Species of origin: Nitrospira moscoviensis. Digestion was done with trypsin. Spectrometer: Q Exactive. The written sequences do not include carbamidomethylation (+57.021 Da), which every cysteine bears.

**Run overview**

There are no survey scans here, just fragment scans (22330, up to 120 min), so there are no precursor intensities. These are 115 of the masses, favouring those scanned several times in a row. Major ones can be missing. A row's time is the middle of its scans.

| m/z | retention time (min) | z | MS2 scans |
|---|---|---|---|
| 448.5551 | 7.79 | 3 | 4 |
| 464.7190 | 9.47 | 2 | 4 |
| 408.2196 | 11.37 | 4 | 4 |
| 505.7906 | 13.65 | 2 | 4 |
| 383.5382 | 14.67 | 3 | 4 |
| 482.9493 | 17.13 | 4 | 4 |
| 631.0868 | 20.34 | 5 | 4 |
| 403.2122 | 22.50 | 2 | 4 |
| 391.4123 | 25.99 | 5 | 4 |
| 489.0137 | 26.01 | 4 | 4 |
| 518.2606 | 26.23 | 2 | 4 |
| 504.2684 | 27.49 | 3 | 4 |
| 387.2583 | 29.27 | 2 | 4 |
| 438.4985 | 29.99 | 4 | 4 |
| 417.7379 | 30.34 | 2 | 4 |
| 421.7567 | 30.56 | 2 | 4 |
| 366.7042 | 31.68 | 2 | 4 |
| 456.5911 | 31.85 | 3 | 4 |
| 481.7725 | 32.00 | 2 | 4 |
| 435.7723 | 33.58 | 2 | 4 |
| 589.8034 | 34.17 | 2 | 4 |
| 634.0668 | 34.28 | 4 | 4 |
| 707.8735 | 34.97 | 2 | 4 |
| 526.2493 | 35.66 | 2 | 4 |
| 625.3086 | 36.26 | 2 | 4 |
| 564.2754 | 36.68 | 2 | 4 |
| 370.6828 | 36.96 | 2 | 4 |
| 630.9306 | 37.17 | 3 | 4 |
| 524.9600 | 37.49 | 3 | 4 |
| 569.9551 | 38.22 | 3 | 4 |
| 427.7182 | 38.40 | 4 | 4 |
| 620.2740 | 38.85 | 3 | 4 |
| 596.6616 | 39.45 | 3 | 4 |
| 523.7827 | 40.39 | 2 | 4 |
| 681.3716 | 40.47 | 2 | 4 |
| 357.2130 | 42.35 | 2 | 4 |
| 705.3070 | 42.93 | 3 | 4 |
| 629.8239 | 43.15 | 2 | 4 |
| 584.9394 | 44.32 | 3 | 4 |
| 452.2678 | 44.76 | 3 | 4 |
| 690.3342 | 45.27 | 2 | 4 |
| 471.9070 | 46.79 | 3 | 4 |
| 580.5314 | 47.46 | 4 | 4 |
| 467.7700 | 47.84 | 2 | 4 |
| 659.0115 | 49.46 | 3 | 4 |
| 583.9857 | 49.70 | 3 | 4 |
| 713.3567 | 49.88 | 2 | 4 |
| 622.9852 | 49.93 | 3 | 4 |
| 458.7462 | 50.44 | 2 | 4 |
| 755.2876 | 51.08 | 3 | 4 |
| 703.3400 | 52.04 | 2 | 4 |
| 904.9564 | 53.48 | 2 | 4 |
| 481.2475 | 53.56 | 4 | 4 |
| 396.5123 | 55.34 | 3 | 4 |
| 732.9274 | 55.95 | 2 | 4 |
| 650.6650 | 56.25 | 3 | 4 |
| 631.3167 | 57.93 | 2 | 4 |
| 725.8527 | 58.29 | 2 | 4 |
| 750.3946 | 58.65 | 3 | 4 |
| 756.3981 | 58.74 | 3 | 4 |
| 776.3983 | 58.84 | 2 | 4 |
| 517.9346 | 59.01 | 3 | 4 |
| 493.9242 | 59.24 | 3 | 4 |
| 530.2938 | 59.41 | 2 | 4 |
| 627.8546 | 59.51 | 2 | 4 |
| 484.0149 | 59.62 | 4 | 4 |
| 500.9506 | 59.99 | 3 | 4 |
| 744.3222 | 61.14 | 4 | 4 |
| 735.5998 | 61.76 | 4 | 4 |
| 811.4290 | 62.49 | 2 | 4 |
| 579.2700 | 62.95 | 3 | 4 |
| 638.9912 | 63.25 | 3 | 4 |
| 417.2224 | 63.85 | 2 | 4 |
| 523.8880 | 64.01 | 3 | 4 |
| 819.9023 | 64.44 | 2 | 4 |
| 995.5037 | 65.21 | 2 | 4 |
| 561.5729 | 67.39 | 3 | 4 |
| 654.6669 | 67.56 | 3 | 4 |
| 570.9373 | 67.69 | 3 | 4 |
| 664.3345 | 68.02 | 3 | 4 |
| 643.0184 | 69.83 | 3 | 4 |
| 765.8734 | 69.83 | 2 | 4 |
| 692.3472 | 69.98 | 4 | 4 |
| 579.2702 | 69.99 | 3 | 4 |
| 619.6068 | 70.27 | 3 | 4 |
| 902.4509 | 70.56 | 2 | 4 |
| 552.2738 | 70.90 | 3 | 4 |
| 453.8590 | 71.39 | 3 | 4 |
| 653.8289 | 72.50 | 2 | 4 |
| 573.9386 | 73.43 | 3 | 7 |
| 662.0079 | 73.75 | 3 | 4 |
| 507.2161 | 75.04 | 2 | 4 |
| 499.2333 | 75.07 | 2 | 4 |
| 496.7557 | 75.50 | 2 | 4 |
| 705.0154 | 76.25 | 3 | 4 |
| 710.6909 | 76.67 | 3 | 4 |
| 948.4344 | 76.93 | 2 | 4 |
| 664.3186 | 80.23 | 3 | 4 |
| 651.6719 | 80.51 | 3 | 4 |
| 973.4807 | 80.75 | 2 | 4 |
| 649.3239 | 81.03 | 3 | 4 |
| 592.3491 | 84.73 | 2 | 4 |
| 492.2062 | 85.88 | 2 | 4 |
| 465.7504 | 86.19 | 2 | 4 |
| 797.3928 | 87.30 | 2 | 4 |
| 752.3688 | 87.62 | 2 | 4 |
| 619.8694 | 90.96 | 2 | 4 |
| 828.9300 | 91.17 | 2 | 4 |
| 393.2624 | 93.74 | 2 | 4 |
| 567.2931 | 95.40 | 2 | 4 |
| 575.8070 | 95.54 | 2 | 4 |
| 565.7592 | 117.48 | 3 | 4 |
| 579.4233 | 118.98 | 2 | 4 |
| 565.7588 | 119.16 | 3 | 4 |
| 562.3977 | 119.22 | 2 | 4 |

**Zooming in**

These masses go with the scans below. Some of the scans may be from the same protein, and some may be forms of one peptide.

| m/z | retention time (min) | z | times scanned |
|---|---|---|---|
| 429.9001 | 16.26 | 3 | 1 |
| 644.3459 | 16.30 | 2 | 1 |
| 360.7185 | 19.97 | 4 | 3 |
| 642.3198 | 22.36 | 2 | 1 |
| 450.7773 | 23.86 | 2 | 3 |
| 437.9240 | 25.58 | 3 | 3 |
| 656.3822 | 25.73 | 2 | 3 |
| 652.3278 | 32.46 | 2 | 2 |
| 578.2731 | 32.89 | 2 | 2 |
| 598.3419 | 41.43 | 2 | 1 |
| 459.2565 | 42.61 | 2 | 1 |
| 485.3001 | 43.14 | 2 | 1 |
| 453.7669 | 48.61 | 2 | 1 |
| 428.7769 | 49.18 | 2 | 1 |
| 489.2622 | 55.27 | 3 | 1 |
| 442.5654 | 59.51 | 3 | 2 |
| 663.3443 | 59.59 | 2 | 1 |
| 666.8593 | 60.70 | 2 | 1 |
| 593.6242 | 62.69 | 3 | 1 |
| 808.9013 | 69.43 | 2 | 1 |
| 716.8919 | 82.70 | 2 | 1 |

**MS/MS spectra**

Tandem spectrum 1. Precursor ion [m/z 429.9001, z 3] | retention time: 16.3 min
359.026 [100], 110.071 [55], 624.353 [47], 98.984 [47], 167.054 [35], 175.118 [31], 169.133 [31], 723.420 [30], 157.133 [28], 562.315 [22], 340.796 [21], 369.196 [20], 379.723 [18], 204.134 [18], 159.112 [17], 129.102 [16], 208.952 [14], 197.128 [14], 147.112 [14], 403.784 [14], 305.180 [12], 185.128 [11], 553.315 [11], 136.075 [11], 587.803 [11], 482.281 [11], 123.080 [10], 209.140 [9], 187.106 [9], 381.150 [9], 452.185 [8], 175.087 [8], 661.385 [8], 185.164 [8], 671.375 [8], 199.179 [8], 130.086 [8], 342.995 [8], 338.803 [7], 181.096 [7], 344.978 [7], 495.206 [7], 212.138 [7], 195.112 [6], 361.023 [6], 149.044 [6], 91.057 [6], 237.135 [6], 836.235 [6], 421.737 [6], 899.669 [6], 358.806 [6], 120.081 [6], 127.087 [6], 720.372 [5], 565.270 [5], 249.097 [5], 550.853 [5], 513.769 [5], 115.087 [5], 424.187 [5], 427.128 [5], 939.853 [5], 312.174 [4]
Hits:
- LANEHVAALGHR [confident]
Ions assigned: 110.07 [imm H], 157.13 [a2], 175.12 [y1], 185.13 [b2], 312.17 [y2], 369.20 [y3], 381.15 [internal NEH], 452.19 [internal ANEH], 482.28 [y4], 553.32 [y5], 565.27 [b5], 587.80 [y11++], 624.35 [y6], 723.42 [y7]

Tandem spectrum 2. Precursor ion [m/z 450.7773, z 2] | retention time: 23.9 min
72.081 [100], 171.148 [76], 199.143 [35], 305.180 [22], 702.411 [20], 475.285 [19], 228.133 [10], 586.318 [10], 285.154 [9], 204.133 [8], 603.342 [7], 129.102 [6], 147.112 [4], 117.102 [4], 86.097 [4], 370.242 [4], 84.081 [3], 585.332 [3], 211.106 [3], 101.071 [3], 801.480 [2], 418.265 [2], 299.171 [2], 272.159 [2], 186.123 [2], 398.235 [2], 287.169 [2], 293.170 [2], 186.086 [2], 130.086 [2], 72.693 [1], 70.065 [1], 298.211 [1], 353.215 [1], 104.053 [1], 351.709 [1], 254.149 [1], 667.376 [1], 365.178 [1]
Hits:
- VVVQGITGK [confident]
Ions assigned: 72.08 [imm V], 84.08 [imm K-NH3], 86.10 [imm L/I], 101.07 [imm Q], 129.10 [y1-H2O], 130.09 [y1-NH3], 147.11 [y1], 171.15 [a2], 186.09 [internal QG], 186.12 [y2-H2O], 199.14 [b2], 204.13 [y2], 228.13 [internal VQ], 254.15 [internal GIT-H2O], 272.16 [internal GIT], 285.15 [internal VQG], 287.17 [y3-H2O], 293.17 [y6-H2O++], 298.21 [b3], 299.17 [internal QGI], 305.18 [y3], 351.71 [y7++], 398.24 [internal VQGI], 418.27 [y4], 475.29 [y5], 585.33 [y6-H2O], 586.32 [y6-NH3], 603.34 [y6], 702.41 [y7], 801.48 [y8]

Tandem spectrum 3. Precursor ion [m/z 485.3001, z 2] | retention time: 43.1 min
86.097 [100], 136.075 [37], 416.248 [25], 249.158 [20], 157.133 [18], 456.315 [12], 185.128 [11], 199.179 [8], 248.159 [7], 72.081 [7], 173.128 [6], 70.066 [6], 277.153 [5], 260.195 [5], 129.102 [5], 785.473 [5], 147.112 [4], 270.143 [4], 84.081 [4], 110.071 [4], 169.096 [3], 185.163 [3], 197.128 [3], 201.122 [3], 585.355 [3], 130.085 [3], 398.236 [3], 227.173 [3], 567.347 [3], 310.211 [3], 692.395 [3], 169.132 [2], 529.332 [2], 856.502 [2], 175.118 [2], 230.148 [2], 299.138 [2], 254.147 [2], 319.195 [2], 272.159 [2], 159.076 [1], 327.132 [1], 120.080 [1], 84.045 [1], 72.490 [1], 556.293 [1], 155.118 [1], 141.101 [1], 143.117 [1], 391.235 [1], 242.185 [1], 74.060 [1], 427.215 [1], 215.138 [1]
Hits:
- LASIEPVLK [confident]
Ions assigned: 70.07 [imm P], 72.08 [imm V], 84.05 [imm E-H2O], 84.08 [imm K-NH3], 86.10 [imm L/I], 129.10 [y1-H2O], 130.09 [y1-NH3], 147.11 [y1], 157.13 [a2], 159.08 [internal AS], 169.13 [internal PV-CO], 173.13 [internal SI-CO], 185.13 [b2], 197.13 [internal PV], 201.12 [internal SI], 242.19 [y2-H2O], 254.15 [b3-H2O], 260.20 [y2], 272.16 [b3], 310.21 [internal PVL], 427.22 [internal SIEP], 456.32 [y4], 567.35 [y5-H2O], 585.36 [y5], 692.40 [b7-H2O], 785.47 [y7], 856.50 [y8]

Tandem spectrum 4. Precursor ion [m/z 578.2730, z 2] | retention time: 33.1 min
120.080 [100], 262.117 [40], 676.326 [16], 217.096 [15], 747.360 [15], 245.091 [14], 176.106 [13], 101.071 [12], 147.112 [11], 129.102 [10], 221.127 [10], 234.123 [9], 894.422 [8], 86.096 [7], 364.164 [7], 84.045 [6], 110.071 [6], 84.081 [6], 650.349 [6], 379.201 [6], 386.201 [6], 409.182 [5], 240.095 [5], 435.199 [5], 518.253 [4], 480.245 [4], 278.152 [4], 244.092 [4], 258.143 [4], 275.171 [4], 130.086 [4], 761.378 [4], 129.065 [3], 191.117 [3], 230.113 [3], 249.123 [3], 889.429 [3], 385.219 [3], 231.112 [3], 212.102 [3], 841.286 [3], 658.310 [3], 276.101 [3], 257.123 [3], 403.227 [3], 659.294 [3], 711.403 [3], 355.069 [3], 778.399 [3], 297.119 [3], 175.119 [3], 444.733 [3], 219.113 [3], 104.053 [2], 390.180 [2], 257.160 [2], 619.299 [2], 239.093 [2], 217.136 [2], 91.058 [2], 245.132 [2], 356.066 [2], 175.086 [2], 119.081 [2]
Hits:
- FNFAGTDQQK [confident]
Ions assigned: 84.05 [imm Q-NH3], 84.08 [imm K-NH3], 101.07 [imm Q], 120.08 [imm F], 129.07 [internal AG], 129.10 [y1-H2O], 130.09 [y1-NH3], 147.11 [y1], 191.12 [internal FA-CO], 212.10 [internal AGT-H2O], 219.11 [internal FA], 230.11 [internal AGT], 234.12 [a2], 244.09 [internal DQ], 245.09 [b2-NH3], 257.12 [internal QQ], 257.16 [y2-H2O], 258.14 [y2-NH3], 262.12 [b2], 275.17 [y2], 385.22 [y3-H2O], 386.20 [y3-NH3], 403.23 [y3], 409.18 [b3], 518.25 [y4], 619.30 [y5], 658.31 [y6-H2O], 659.29 [y6-NH3], 676.33 [y6], 747.36 [y7], 894.42 [y8]

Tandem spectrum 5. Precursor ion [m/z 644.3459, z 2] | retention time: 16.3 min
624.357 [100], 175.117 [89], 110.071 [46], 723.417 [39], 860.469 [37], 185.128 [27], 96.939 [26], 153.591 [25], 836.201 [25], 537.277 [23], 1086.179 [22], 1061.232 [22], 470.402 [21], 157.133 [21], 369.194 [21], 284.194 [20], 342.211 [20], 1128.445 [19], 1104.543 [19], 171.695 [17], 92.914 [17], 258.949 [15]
Same neutral mass as scan 1, in a different charge state and at about the same time. Recurring here: that scan's b2, y1, y3, y6 and y7.
Hits:
- LANEHVAALGHR [confident]
Ions assigned: 110.07 [imm H], 157.13 [a2], 175.12 [y1], 185.13 [b2], 369.19 [y3], 624.36 [y6], 723.42 [y7], 860.47 [y8]

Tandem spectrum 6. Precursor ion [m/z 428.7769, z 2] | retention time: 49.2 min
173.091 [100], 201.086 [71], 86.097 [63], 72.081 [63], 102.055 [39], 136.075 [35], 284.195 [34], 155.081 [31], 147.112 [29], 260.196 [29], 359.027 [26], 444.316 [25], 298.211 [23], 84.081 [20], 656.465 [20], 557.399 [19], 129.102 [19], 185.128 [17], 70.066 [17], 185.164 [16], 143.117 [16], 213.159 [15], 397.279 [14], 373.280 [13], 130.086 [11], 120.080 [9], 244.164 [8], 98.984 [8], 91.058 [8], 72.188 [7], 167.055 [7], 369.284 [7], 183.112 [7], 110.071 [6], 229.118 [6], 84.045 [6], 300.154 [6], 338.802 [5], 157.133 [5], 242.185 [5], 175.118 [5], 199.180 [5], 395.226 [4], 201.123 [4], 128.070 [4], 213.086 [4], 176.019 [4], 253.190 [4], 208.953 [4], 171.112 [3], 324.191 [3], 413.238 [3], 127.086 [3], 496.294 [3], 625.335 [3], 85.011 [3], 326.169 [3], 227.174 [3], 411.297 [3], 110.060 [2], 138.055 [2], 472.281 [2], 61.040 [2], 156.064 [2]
Hits:
- AEVIALLK [confident]
Ions assigned: 72.08 [imm V], 84.05 [imm E-H2O], 84.08 [imm K-NH3], 86.10 [imm L/I], 102.06 [imm E], 129.10 [y1-H2O], 130.09 [y1-NH3], 147.11 [y1], 157.13 [internal IA-CO], 173.09 [a2], 185.13 [internal IA], 185.16 [internal VI-CO], 199.18 [internal LL-CO], 201.09 [b2], 201.12 [internal EV-CO], 213.16 [internal VI], 227.17 [internal LL], 229.12 [internal EV], 242.19 [y2-H2O], 260.20 [y2], 284.20 [internal VIA], 298.21 [internal IAL], 300.15 [b3], 373.28 [y3], 395.23 [b4-H2O], 397.28 [internal VIAL], 411.30 [internal IALL], 413.24 [b4], 444.32 [y4], 557.40 [y5], 656.47 [y6]

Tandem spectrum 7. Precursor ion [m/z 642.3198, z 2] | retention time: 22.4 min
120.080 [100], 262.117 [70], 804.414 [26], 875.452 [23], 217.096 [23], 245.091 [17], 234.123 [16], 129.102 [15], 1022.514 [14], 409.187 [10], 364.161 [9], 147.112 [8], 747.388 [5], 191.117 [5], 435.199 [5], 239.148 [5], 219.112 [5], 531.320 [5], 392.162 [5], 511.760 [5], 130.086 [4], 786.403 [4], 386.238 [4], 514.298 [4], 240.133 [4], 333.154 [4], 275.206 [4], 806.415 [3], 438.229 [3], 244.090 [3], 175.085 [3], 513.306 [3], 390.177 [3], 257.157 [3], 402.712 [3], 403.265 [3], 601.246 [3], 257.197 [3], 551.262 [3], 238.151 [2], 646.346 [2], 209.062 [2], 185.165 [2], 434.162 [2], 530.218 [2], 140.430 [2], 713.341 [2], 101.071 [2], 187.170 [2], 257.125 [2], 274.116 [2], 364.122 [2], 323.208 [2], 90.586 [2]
Compared with scan 4, this peptide measures about 128.09 Da heavier. The peaks in common include scan 4's b2, b3 and y1. Shifted by that mass: that scan's y2 to 403.27 (y3 here), y3 to 531.32 (y4 here), y4 to 646.35 (y5 here), y5 to 747.39 (y6 here), y6 to 804.41 (y7 here).
Hits:
- FNFAGTDQQKK [confident]
Ions assigned: 101.07 [imm Q], 120.08 [imm F], 129.10 [y1-H2O], 130.09 [y1-NH3], 147.11 [y1], 191.12 [internal FA-CO], 219.11 [internal FA], 234.12 [a2], 244.09 [internal DQ], 245.09 [b2-NH3], 257.13 [internal QQ], 257.16 [internal QK], 257.20 [y2-H2O], 262.12 [b2], 275.21 [y2], 333.15 [internal NFA], 386.24 [y3-NH3], 390.18 [internal NFAG], 392.16 [b3-NH3], 402.71 [y7++], 403.27 [y3], 409.19 [b3], 438.23 [y8++], 511.76 [y9++], 513.31 [y4-H2O], 514.30 [y4-NH3], 531.32 [y4], 646.35 [y5], 747.39 [y6], 786.40 [y7-H2O], 804.41 [y7], 875.45 [y8], 1022.51 [y9]

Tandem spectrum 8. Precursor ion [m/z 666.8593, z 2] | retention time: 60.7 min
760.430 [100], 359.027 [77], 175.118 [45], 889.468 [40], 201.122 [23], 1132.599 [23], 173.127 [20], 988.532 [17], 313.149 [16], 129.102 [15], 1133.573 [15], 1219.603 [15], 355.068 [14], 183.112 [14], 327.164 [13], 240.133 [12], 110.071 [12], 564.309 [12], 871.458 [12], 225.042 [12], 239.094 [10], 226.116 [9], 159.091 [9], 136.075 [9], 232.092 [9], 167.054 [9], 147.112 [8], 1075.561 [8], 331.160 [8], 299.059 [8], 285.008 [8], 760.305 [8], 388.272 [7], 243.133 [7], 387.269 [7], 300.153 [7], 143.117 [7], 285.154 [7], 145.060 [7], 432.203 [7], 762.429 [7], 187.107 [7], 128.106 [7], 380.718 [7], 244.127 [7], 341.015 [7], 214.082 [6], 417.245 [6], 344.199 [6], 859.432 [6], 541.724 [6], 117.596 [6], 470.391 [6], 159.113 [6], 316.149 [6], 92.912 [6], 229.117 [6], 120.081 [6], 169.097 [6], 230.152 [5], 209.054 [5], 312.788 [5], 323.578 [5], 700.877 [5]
Hits:
- LSGSVEPVFLER [confident]
Ions assigned: 120.08 [imm F], 145.06 [internal SG], 159.11 [internal SV-CO], 169.10 [internal SV-H2O], 173.13 [a2], 175.12 [y1], 183.11 [b2-H2O], 187.11 [internal SV], 201.12 [b2], 214.08 [internal SGS-H2O], 226.12 [internal GSV-H2O], 229.12 [internal VE], 230.15 [a3], 232.09 [internal SGS], 240.13 [b3-H2O], 243.13 [internal LE], 244.13 [internal GSV], 316.15 [internal SVE], 327.16 [b4-H2O], 331.16 [internal SGSV], 380.72 [y6++], 417.25 [y3], 564.31 [y4], 760.43 [y6], 871.46 [y7-H2O], 889.47 [y7], 988.53 [y8], 1075.56 [y9], 1132.60 [y10], 1219.60 [y11]

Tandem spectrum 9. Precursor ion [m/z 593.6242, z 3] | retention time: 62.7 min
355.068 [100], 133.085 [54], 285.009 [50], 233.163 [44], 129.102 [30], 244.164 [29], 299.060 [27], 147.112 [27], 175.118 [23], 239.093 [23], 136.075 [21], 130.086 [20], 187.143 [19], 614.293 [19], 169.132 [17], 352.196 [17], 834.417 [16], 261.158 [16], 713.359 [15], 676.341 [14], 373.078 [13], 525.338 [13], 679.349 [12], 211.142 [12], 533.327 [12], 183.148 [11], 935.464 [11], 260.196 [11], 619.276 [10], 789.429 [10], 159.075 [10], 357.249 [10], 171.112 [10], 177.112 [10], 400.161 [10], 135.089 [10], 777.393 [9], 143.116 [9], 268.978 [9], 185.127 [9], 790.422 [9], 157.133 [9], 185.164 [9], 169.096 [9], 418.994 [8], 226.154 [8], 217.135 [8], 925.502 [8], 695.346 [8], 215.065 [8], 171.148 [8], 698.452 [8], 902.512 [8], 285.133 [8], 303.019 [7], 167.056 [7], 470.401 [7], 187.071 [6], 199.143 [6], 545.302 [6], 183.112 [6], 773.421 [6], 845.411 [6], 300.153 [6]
Hits:
- TLHFDVMTGDETTALK [confident]
Ions assigned: 129.10 [y1-H2O], 130.09 [y1-NH3], 147.11 [y1], 187.14 [a2], 260.20 [y2], 352.20 [b3], 533.33 [y5], 614.29 [b5], 695.35 [b6-H2O], 713.36 [b6], 777.39 [y7], 834.42 [y8], 935.46 [y9]

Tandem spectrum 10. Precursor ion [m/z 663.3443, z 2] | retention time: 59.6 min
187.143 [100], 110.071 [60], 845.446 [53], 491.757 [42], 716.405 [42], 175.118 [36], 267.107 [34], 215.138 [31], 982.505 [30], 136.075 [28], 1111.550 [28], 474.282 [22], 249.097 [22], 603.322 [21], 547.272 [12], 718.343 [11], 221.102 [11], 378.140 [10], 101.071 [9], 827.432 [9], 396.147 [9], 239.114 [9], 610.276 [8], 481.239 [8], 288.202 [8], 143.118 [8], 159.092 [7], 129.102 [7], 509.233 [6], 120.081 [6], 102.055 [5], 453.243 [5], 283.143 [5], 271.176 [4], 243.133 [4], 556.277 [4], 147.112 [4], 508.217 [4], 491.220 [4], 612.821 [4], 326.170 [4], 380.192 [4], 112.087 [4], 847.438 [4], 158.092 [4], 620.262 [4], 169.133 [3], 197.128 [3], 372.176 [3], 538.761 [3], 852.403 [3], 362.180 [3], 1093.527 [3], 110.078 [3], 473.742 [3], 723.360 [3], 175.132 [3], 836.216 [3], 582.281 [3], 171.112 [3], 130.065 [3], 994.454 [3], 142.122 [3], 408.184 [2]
Hits:
- TLEHELEWIR [confident]
Ions assigned: 102.06 [imm E], 110.07 [imm H], 112.09 [imm R-NH3], 158.09 [y1-NH3], 159.09 [imm W], 175.12 [y1], 187.14 [a2], 197.13 [b2-H2O], 215.14 [b2], 239.11 [internal EH-CO], 243.13 [internal LE], 249.10 [internal EH-H2O], 267.11 [internal EH], 271.18 [y2-NH3], 288.20 [y2], 326.17 [b3-H2O], 362.18 [internal LEH-H2O], 372.18 [internal ELE], 378.14 [internal EHE-H2O], 380.19 [internal LEH], 396.15 [internal EHE], 453.24 [a4], 474.28 [y3], 481.24 [b4], 491.76 [y7++], 509.23 [internal LEHE], 547.27 [y8-H2O++], 556.28 [y8++], 582.28 [a5], 603.32 [y4], 610.28 [b5], 612.82 [y9++], 716.41 [y5], 723.36 [b6], 827.43 [y6-H2O], 845.45 [y6], 852.40 [b7], 982.51 [y7], 1093.53 [y8-H2O], 1111.55 [y8]

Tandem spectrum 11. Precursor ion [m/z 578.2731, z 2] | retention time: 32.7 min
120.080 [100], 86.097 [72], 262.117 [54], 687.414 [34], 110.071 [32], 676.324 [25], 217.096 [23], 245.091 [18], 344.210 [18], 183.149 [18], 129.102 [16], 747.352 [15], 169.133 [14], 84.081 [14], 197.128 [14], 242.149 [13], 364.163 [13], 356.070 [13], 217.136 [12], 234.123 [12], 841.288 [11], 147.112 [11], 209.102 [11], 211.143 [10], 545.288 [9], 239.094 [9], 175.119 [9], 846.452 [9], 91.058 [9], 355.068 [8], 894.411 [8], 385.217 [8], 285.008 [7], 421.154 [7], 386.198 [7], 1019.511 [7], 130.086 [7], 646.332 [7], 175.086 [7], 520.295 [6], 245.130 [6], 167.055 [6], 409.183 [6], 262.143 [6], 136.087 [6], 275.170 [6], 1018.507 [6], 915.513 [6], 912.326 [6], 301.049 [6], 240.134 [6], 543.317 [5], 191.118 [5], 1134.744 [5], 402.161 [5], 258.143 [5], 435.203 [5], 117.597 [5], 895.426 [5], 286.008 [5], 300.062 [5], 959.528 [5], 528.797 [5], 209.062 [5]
The same precursor as scan 4 and at about the same time. The peaks in common include that scan's b2, b3, y1, y2, y6 and y7.
Hits:
- FNFAGTDQQK [confident]
Ions assigned: 84.08 [imm K-NH3], 120.08 [imm F], 129.10 [y1-H2O], 130.09 [y1-NH3], 147.11 [y1], 234.12 [a2], 245.09 [b2-NH3], 258.14 [y2-NH3], 262.12 [b2], 275.17 [y2], 385.22 [y3-H2O], 386.20 [y3-NH3], 402.16 [internal GTDQ], 409.18 [b3], 676.32 [y6], 747.35 [y7]

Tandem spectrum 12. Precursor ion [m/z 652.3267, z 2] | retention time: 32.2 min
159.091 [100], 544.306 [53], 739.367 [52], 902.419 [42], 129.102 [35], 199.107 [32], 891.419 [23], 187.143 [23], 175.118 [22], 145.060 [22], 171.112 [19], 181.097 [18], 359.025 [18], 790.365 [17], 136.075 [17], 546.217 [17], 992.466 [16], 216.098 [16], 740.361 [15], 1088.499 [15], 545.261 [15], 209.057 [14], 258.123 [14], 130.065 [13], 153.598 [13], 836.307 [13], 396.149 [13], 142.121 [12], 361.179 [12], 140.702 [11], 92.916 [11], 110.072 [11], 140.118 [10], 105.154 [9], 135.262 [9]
Hits: no confident match

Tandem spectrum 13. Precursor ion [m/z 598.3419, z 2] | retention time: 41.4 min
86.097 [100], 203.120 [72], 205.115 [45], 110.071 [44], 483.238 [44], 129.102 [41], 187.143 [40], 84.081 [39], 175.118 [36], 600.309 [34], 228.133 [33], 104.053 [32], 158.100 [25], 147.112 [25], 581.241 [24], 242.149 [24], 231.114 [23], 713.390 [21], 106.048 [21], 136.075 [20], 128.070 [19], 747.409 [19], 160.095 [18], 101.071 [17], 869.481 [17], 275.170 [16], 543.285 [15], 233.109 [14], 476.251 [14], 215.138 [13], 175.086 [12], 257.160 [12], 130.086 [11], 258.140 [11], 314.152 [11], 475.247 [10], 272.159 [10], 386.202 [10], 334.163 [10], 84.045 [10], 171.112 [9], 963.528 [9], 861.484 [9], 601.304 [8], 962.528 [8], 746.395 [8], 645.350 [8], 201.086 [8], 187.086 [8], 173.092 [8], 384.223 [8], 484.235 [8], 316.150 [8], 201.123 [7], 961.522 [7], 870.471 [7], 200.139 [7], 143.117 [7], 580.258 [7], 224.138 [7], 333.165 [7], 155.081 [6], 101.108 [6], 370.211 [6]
Hits:
- GGIVGVIGPNGAGK [confident]
Ions assigned: 84.08 [imm K-NH3], 86.10 [imm L/I], 101.11 [imm K], 129.10 [y1-H2O], 130.09 [y1-NH3], 147.11 [y1], 200.14 [a3], 228.13 [b3], 257.16 [y3-H2O], 258.14 [y3-NH3], 275.17 [y3], 384.22 [b5], 543.29 [y6], 600.31 [y7], 713.39 [y8], 869.48 [y10]

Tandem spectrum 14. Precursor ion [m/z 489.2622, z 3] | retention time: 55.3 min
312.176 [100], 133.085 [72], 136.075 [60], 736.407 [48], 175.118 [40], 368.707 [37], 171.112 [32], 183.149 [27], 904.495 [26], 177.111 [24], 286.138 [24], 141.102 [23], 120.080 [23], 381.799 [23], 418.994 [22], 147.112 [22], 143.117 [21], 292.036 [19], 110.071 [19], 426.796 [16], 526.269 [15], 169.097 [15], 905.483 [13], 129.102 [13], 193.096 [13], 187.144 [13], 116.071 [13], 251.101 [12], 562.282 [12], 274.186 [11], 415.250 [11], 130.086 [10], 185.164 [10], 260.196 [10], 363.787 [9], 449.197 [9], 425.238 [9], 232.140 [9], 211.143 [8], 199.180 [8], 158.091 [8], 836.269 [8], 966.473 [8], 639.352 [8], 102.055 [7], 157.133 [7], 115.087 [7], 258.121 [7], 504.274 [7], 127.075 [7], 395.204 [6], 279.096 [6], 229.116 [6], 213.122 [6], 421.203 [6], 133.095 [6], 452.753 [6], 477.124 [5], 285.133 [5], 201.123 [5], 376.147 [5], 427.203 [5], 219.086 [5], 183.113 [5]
Hits:
- IGLDYPAPIVDHR [confident]
Ions assigned: 110.07 [imm H], 136.08 [imm Y], 141.10 [internal PA-CO], 143.12 [a2], 158.09 [y1-NH3], 169.10 [internal PA], 171.11 [b2], 175.12 [y1], 183.15 [internal PI-CO], 201.12 [internal LD-CO], 211.14 [internal PI], 229.12 [internal LD], 251.10 [internal DY-CO], 279.10 [internal DY], 286.14 [internal GLD], 312.18 [y2], 368.71 [y6++], 376.15 [internal DYP], 425.24 [internal PIVD], 427.20 [y3], 452.75 [y8++], 526.27 [y4], 562.28 [b5], 639.35 [y5], 736.41 [y6], 904.50 [y8]

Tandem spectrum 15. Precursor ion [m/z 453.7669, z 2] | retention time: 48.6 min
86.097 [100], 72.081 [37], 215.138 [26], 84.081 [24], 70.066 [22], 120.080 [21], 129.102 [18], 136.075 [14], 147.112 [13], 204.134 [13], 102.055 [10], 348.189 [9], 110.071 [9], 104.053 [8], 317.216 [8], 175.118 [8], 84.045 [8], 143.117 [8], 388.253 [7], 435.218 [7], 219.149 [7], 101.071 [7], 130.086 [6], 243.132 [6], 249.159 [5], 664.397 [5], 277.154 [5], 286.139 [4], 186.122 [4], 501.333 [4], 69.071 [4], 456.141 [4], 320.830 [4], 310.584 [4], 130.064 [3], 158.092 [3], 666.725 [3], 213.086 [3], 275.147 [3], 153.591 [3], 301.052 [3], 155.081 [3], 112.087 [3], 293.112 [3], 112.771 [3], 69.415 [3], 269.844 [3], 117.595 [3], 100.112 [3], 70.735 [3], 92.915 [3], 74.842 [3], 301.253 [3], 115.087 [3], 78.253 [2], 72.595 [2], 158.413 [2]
Hits:
- LEYLALGK [confident]
Ions assigned: 84.05 [imm E-H2O], 84.08 [imm K-NH3], 86.10 [imm L/I], 102.06 [imm E], 129.10 [y1-H2O], 130.09 [y1-NH3], 136.08 [imm Y], 147.11 [y1], 186.12 [y2-H2O], 204.13 [y2], 215.14 [a2], 243.13 [b2], 249.16 [internal YL-CO], 277.15 [internal YL], 293.11 [internal EY], 317.22 [y3], 348.19 [internal YLA], 388.25 [y4], 501.33 [y5], 664.40 [y6]

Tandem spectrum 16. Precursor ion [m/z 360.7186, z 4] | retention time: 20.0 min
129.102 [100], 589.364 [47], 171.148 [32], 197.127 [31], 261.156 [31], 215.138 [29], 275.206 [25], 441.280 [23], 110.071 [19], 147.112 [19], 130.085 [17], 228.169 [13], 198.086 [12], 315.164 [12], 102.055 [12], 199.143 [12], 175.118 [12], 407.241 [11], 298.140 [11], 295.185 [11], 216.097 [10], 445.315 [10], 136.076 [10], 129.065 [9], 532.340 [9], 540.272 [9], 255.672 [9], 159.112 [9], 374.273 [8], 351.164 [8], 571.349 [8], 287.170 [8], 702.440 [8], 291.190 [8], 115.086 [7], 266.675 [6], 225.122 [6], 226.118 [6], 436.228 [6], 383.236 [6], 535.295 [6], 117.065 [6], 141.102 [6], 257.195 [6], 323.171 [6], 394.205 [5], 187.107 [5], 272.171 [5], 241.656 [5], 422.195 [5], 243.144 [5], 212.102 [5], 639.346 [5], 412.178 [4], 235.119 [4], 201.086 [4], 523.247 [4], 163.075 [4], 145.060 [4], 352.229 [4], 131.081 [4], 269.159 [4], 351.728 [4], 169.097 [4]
Hits:
- VVKNPAEIGSAVKK [confident]
Ions assigned: 102.06 [imm E], 117.07 [internal GS-CO], 129.10 [y1-H2O], 130.09 [y1-NH3], 141.10 [internal PA-CO], 145.06 [internal GS], 147.11 [y1], 169.10 [internal PA], 171.15 [a2], 197.13 [y6+++], 198.09 [internal GSA-H2O], 199.14 [b2], 201.09 [internal AE], 212.10 [internal NP], 216.10 [internal GSA], 228.17 [internal VK], 243.14 [internal KN], 257.20 [y2-H2O], 261.16 [b5-NH3++], 266.68 [y5++], 275.21 [y2], 295.19 [y6++], 298.14 [internal PAE], 315.16 [internal GSAV], 351.73 [y7++], 374.27 [y3], 407.24 [y8-H2O++], 412.18 [internal NPAE], 441.28 [b4], 445.32 [y4], 532.34 [y5], 571.35 [y6-H2O], 589.36 [y6]

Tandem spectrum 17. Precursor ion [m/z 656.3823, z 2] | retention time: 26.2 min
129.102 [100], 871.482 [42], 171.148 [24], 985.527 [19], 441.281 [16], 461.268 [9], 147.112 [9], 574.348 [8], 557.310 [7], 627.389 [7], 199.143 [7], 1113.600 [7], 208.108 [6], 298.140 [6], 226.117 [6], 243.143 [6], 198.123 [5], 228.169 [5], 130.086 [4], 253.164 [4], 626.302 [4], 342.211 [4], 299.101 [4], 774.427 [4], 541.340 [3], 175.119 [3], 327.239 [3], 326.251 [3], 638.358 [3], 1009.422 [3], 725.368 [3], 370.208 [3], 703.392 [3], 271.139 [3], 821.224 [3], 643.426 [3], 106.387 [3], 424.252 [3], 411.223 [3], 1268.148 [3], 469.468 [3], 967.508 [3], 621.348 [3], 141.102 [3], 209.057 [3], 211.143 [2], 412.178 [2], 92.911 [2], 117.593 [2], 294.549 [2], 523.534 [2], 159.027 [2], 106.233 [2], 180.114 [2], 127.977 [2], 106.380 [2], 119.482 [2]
Relative to scan 16, the neutral mass is about 128.10 Da lighter. The peaks in common include scan 16's b2, b4 and y1. Moved by the same mass: scan 16's y6 to 461.27 (y5 here).
Hits:
- VVKNPAEIGSAVK [confident]
Ions assigned: 129.10 [y1-H2O], 130.09 [y1-NH3], 147.11 [y1], 171.15 [a2], 199.14 [b2], 228.17 [y2-H2O], 298.14 [internal PAE], 327.24 [b3], 342.21 [internal VKN], 411.22 [internal PAEI], 412.18 [internal NPAE], 424.25 [b4-NH3], 441.28 [b4], 461.27 [y5], 557.31 [y11++], 574.35 [y6], 703.39 [y7], 774.43 [y8], 871.48 [y9], 967.51 [y10-H2O], 985.53 [y10], 1113.60 [y11]

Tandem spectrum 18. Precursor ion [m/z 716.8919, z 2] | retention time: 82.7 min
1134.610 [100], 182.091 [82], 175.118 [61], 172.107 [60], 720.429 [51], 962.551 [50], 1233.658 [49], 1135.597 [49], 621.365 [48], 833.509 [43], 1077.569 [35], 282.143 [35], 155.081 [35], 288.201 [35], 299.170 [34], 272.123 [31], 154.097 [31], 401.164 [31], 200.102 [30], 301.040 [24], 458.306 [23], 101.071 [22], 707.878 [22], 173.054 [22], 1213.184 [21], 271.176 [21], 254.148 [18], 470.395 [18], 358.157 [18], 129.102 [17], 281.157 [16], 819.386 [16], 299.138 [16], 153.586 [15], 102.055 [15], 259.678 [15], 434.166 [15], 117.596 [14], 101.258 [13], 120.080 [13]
Hits:
- QAVGDEIVYAVLR [confident]
Ions assigned: 101.07 [a1], 102.06 [imm E], 172.11 [a2], 173.05 [internal GD], 175.12 [y1], 182.09 [b2-H2O], 200.10 [b2], 271.18 [a3], 272.12 [internal VGD], 281.16 [b3-H2O], 282.14 [b3-NH3], 288.20 [y2], 299.17 [b3], 358.16 [internal DEI], 401.16 [internal VGDE], 458.31 [y4], 621.37 [y5], 707.88 [prec-H2O++], 720.43 [y6], 833.51 [y7], 962.55 [y8], 1077.57 [y9], 1134.61 [y10], 1233.66 [y11]

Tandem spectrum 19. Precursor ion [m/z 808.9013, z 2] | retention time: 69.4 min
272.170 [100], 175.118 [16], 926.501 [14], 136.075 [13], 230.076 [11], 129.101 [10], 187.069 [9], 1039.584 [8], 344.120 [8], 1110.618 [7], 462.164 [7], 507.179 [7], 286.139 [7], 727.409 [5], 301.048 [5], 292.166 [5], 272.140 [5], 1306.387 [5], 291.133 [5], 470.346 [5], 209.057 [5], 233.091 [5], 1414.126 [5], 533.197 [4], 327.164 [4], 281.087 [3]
Hits:
- GGDNYALGAALLNDPR [confident]
Ions assigned: 136.08 [imm Y], 175.12 [y1], 230.08 [b3], 272.17 [y2], 344.12 [b4], 507.18 [b5], 727.41 [y6], 926.50 [y9], 1039.58 [y10], 1110.62 [y11]

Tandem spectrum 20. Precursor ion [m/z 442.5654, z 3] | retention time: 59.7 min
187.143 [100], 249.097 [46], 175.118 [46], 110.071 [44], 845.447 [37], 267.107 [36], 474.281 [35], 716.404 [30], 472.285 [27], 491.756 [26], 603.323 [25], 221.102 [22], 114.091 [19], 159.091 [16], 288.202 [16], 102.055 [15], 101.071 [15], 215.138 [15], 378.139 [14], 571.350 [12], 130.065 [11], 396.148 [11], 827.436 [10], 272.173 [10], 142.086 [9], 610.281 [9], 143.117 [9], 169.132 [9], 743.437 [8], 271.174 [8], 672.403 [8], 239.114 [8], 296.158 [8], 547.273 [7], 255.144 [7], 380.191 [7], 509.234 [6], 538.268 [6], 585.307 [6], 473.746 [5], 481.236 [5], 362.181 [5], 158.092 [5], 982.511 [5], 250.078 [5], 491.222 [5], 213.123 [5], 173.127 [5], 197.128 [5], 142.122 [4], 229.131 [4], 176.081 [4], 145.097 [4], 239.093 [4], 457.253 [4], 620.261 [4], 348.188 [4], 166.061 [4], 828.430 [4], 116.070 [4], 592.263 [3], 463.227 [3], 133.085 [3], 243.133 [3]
Same neutral mass as scan 10, in a different charge state and at about the same time. Shared peaks include scan 10's y1, y2, y3, y4, y5, y6, y7 and y7++.
Hits:
- TLEHELEWIR [confident]
Ions assigned: 102.06 [imm E], 110.07 [imm H], 158.09 [y1-NH3], 159.09 [imm W], 175.12 [y1], 187.14 [a2], 197.13 [b2-H2O], 215.14 [b2], 229.13 [y3-NH3++], 239.11 [internal EH-CO], 243.13 [internal LE], 249.10 [internal EH-H2O], 267.11 [internal EH], 271.17 [y2-NH3], 288.20 [y2], 362.18 [internal LEH-H2O], 378.14 [internal EHE-H2O], 380.19 [internal LEH], 396.15 [internal EHE], 457.25 [y3-NH3], 463.23 [b4-H2O], 474.28 [y3], 481.24 [b4], 491.76 [y7++], 509.23 [internal LEHE], 547.27 [y8-H2O++], 585.31 [y4-H2O], 603.32 [y4], 610.28 [b5], 716.40 [y5], 827.44 [y6-H2O], 845.45 [y6], 982.51 [y7]

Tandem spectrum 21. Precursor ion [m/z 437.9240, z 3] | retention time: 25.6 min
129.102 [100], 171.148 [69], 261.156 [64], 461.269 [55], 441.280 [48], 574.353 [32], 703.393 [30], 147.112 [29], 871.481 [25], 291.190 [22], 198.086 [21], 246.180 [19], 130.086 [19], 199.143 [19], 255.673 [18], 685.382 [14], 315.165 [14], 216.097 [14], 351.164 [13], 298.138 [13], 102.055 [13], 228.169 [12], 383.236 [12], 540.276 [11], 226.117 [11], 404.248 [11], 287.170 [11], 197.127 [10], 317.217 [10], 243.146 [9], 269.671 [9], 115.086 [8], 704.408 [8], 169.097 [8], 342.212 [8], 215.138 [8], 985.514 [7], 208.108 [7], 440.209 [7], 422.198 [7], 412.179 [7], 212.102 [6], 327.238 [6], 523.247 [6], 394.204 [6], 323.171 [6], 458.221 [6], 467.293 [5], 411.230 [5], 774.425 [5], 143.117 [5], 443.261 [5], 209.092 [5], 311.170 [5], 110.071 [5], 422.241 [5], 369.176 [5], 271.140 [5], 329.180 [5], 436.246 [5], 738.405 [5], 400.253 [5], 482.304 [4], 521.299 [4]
The same neutral mass as scan 17, at another charge. Shared peaks include that scan's b3, b4, y1, y5, y6, y7, y8 and y9.
Hits:
- VVKNPAEIGSAVK [confident]
Ions assigned: 102.06 [imm E], 129.10 [y1-H2O], 130.09 [y1-NH3], 147.11 [y1], 169.10 [internal PA], 171.15 [a2], 198.09 [internal GSA-H2O], 199.14 [b2], 212.10 [internal NP], 216.10 [internal GSA], 228.17 [y2-H2O], 243.15 [internal KN], 246.18 [y2], 261.16 [b5-NH3++], 269.67 [b5++], 298.14 [internal PAE], 315.17 [internal GSAV], 317.22 [y3], 327.24 [b3], 329.18 [y10+++], 342.21 [internal VKN], 404.25 [y4], 411.23 [internal KNPA], 412.18 [internal NPAE], 436.25 [y9++], 441.28 [b4], 443.26 [y5-H2O], 461.27 [y5], 574.35 [y6], 685.38 [y7-H2O], 703.39 [y7], 738.41 [b7], 774.43 [y8], 871.48 [y9]

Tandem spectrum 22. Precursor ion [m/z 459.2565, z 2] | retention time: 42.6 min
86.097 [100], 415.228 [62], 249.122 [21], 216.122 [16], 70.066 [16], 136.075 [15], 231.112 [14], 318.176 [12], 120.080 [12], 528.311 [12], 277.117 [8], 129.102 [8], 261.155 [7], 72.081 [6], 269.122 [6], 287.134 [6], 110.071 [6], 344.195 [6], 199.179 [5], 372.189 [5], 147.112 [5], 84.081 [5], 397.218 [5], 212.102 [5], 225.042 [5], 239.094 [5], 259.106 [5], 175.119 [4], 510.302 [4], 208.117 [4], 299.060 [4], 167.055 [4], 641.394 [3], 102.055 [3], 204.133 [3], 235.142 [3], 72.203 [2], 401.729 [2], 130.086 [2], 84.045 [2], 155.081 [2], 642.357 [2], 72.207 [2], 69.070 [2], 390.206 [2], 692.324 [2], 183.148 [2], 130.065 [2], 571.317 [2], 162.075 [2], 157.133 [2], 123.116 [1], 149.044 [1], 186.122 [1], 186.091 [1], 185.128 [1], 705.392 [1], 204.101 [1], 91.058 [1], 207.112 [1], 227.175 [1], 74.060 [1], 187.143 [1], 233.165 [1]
Hits:
- EFILPGGGK [confident]
Ions assigned: 70.07 [imm P], 84.05 [imm E-H2O], 84.08 [imm K-NH3], 86.10 [imm L/I], 102.06 [a1], 120.08 [imm F], 129.10 [y1-H2O], 130.09 [y1-NH3], 147.11 [y1], 155.08 [internal PG], 186.12 [y2-H2O], 199.18 [internal IL-CO], 204.13 [y2], 208.12 [y5++], 212.10 [internal PGG], 227.18 [internal IL], 249.12 [a2], 259.11 [b2-H2O], 261.16 [y3], 269.12 [internal PGGG], 277.12 [b2], 318.18 [y4], 372.19 [b3-H2O], 415.23 [y5], 528.31 [y6], 641.39 [y7]

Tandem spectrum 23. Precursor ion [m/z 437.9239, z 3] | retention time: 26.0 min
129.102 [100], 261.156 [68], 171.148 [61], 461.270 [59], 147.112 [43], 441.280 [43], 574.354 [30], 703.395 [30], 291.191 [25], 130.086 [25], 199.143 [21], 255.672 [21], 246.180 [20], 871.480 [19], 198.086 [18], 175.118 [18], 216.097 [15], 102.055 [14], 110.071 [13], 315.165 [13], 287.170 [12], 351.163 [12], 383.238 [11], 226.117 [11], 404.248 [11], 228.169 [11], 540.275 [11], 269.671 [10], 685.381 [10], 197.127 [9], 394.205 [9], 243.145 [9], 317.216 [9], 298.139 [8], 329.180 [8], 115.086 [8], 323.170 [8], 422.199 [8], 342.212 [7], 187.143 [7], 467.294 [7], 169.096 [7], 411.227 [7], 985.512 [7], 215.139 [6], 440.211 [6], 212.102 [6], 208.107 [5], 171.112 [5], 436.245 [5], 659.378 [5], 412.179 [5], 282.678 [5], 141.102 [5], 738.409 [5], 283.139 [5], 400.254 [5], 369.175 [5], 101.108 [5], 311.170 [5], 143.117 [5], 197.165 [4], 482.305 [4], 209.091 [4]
The same neutral mass as scan 17, in a different charge state and at about the same time. Shared peaks include that scan's b2, b4, y1, y5, y6, y7 and y9.
Hits:
- VVKNPAEIGSAVK [confident]
Ions assigned: 101.11 [imm K], 102.06 [imm E], 129.10 [y1-H2O], 130.09 [y1-NH3], 141.10 [internal PA-CO], 143.12 [internal IG-CO], 147.11 [y1], 169.10 [internal PA], 171.11 [internal IG], 171.15 [a2], 198.09 [internal GSA-H2O], 199.14 [b2], 212.10 [internal NP], 216.10 [internal GSA], 228.17 [y2-H2O], 243.15 [internal KN], 246.18 [y2], 261.16 [b5-NH3++], 269.67 [b5++], 283.14 [internal NPA], 298.14 [internal PAE], 315.17 [internal GSAV], 317.22 [y3], 329.18 [y10+++], 342.21 [internal VKN], 404.25 [y4], 412.18 [internal NPAE], 436.25 [y9++], 441.28 [b4], 461.27 [y5], 574.35 [y6], 685.38 [y7-H2O], 703.40 [y7], 738.41 [b7], 871.48 [y9]

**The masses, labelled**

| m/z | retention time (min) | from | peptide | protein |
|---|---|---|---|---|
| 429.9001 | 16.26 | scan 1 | LANEHVAALGHR | DUF2024 domain-containing protein (A0A0K2GBU1) |
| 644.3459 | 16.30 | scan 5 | LANEHVAALGHR | DUF2024 domain-containing protein (A0A0K2GBU1) |
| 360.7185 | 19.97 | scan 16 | VVKNPAEIGSAVKK | sucD |
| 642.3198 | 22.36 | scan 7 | FNFAGTDQQKK | yjjK |
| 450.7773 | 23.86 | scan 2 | VVVQGITGK | sucD |
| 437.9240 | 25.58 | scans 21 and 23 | VVKNPAEIGSAVK | sucD |
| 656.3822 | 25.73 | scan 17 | VVKNPAEIGSAVK | sucD |
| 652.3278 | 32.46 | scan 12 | unknown | - |
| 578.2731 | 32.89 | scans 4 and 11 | FNFAGTDQQK | yjjK |
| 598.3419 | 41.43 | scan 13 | GGIVGVIGPNGAGK | yjjK |
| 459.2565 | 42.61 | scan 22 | EFILPGGGK | yvqK |
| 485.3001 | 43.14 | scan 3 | LASIEPVLK | Putative Cytochrome P450 (A0A0K2G7L5) |
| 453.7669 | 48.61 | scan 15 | LEYLALGK | phrA |
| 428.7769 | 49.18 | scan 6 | AEVIALLK | yjjK |
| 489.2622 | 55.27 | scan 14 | IGLDYPAPIVDHR | phrA |
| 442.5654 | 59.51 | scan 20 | TLEHELEWIR | yjjK |
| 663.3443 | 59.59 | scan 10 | TLEHELEWIR | yjjK |
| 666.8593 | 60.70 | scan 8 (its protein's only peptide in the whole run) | LSGSVEPVFLER | Radical SAM core domain-containing protein (A0A0K2GBX0) (rests on one peptide) |
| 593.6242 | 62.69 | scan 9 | TLHFDVMTGDETTALK | DUF2024 domain-containing protein (A0A0K2GBU1) |
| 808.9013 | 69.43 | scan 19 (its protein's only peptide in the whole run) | GGDNYALGAALLNDPR | truD (rests on one peptide) |
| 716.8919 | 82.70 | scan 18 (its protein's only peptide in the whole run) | QAVGDEIVYAVLR | Rieske domain-containing protein (A0A088N9K0) (rests on one peptide) |

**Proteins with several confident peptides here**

- Scans 1, 5 and 9: 2 peptides of DUF2024 domain-containing protein (NITMOv2_1991, A0A0K2GBU1). These scans cover residues 17-44 of its 84 residues.
- Scans 2, 16, 17, 21 and 23: 3 peptides of Succinate--CoA ligase [ADP-forming] subunit alpha (sucD, A0A0K2G850). These scans cover residues 11-19 and 273-286 of its 290 residues.
- Scans 4, 6, 7, 10, 11, 13 and 20: 5 peptides of Energy-dependent translational throttle protein EttA (yjjK, A0A0K2GK24). These scans cover residues 99-106, 273-282, 354-367 and 435-445 of its 560 residues.
- Scans 14 and 15: 2 peptides of Deoxyribodipyrimidine photo-lyase (phrA, A0A0K2G6U9). These scans cover residues 453-465 and 469-476 of its 480 residues.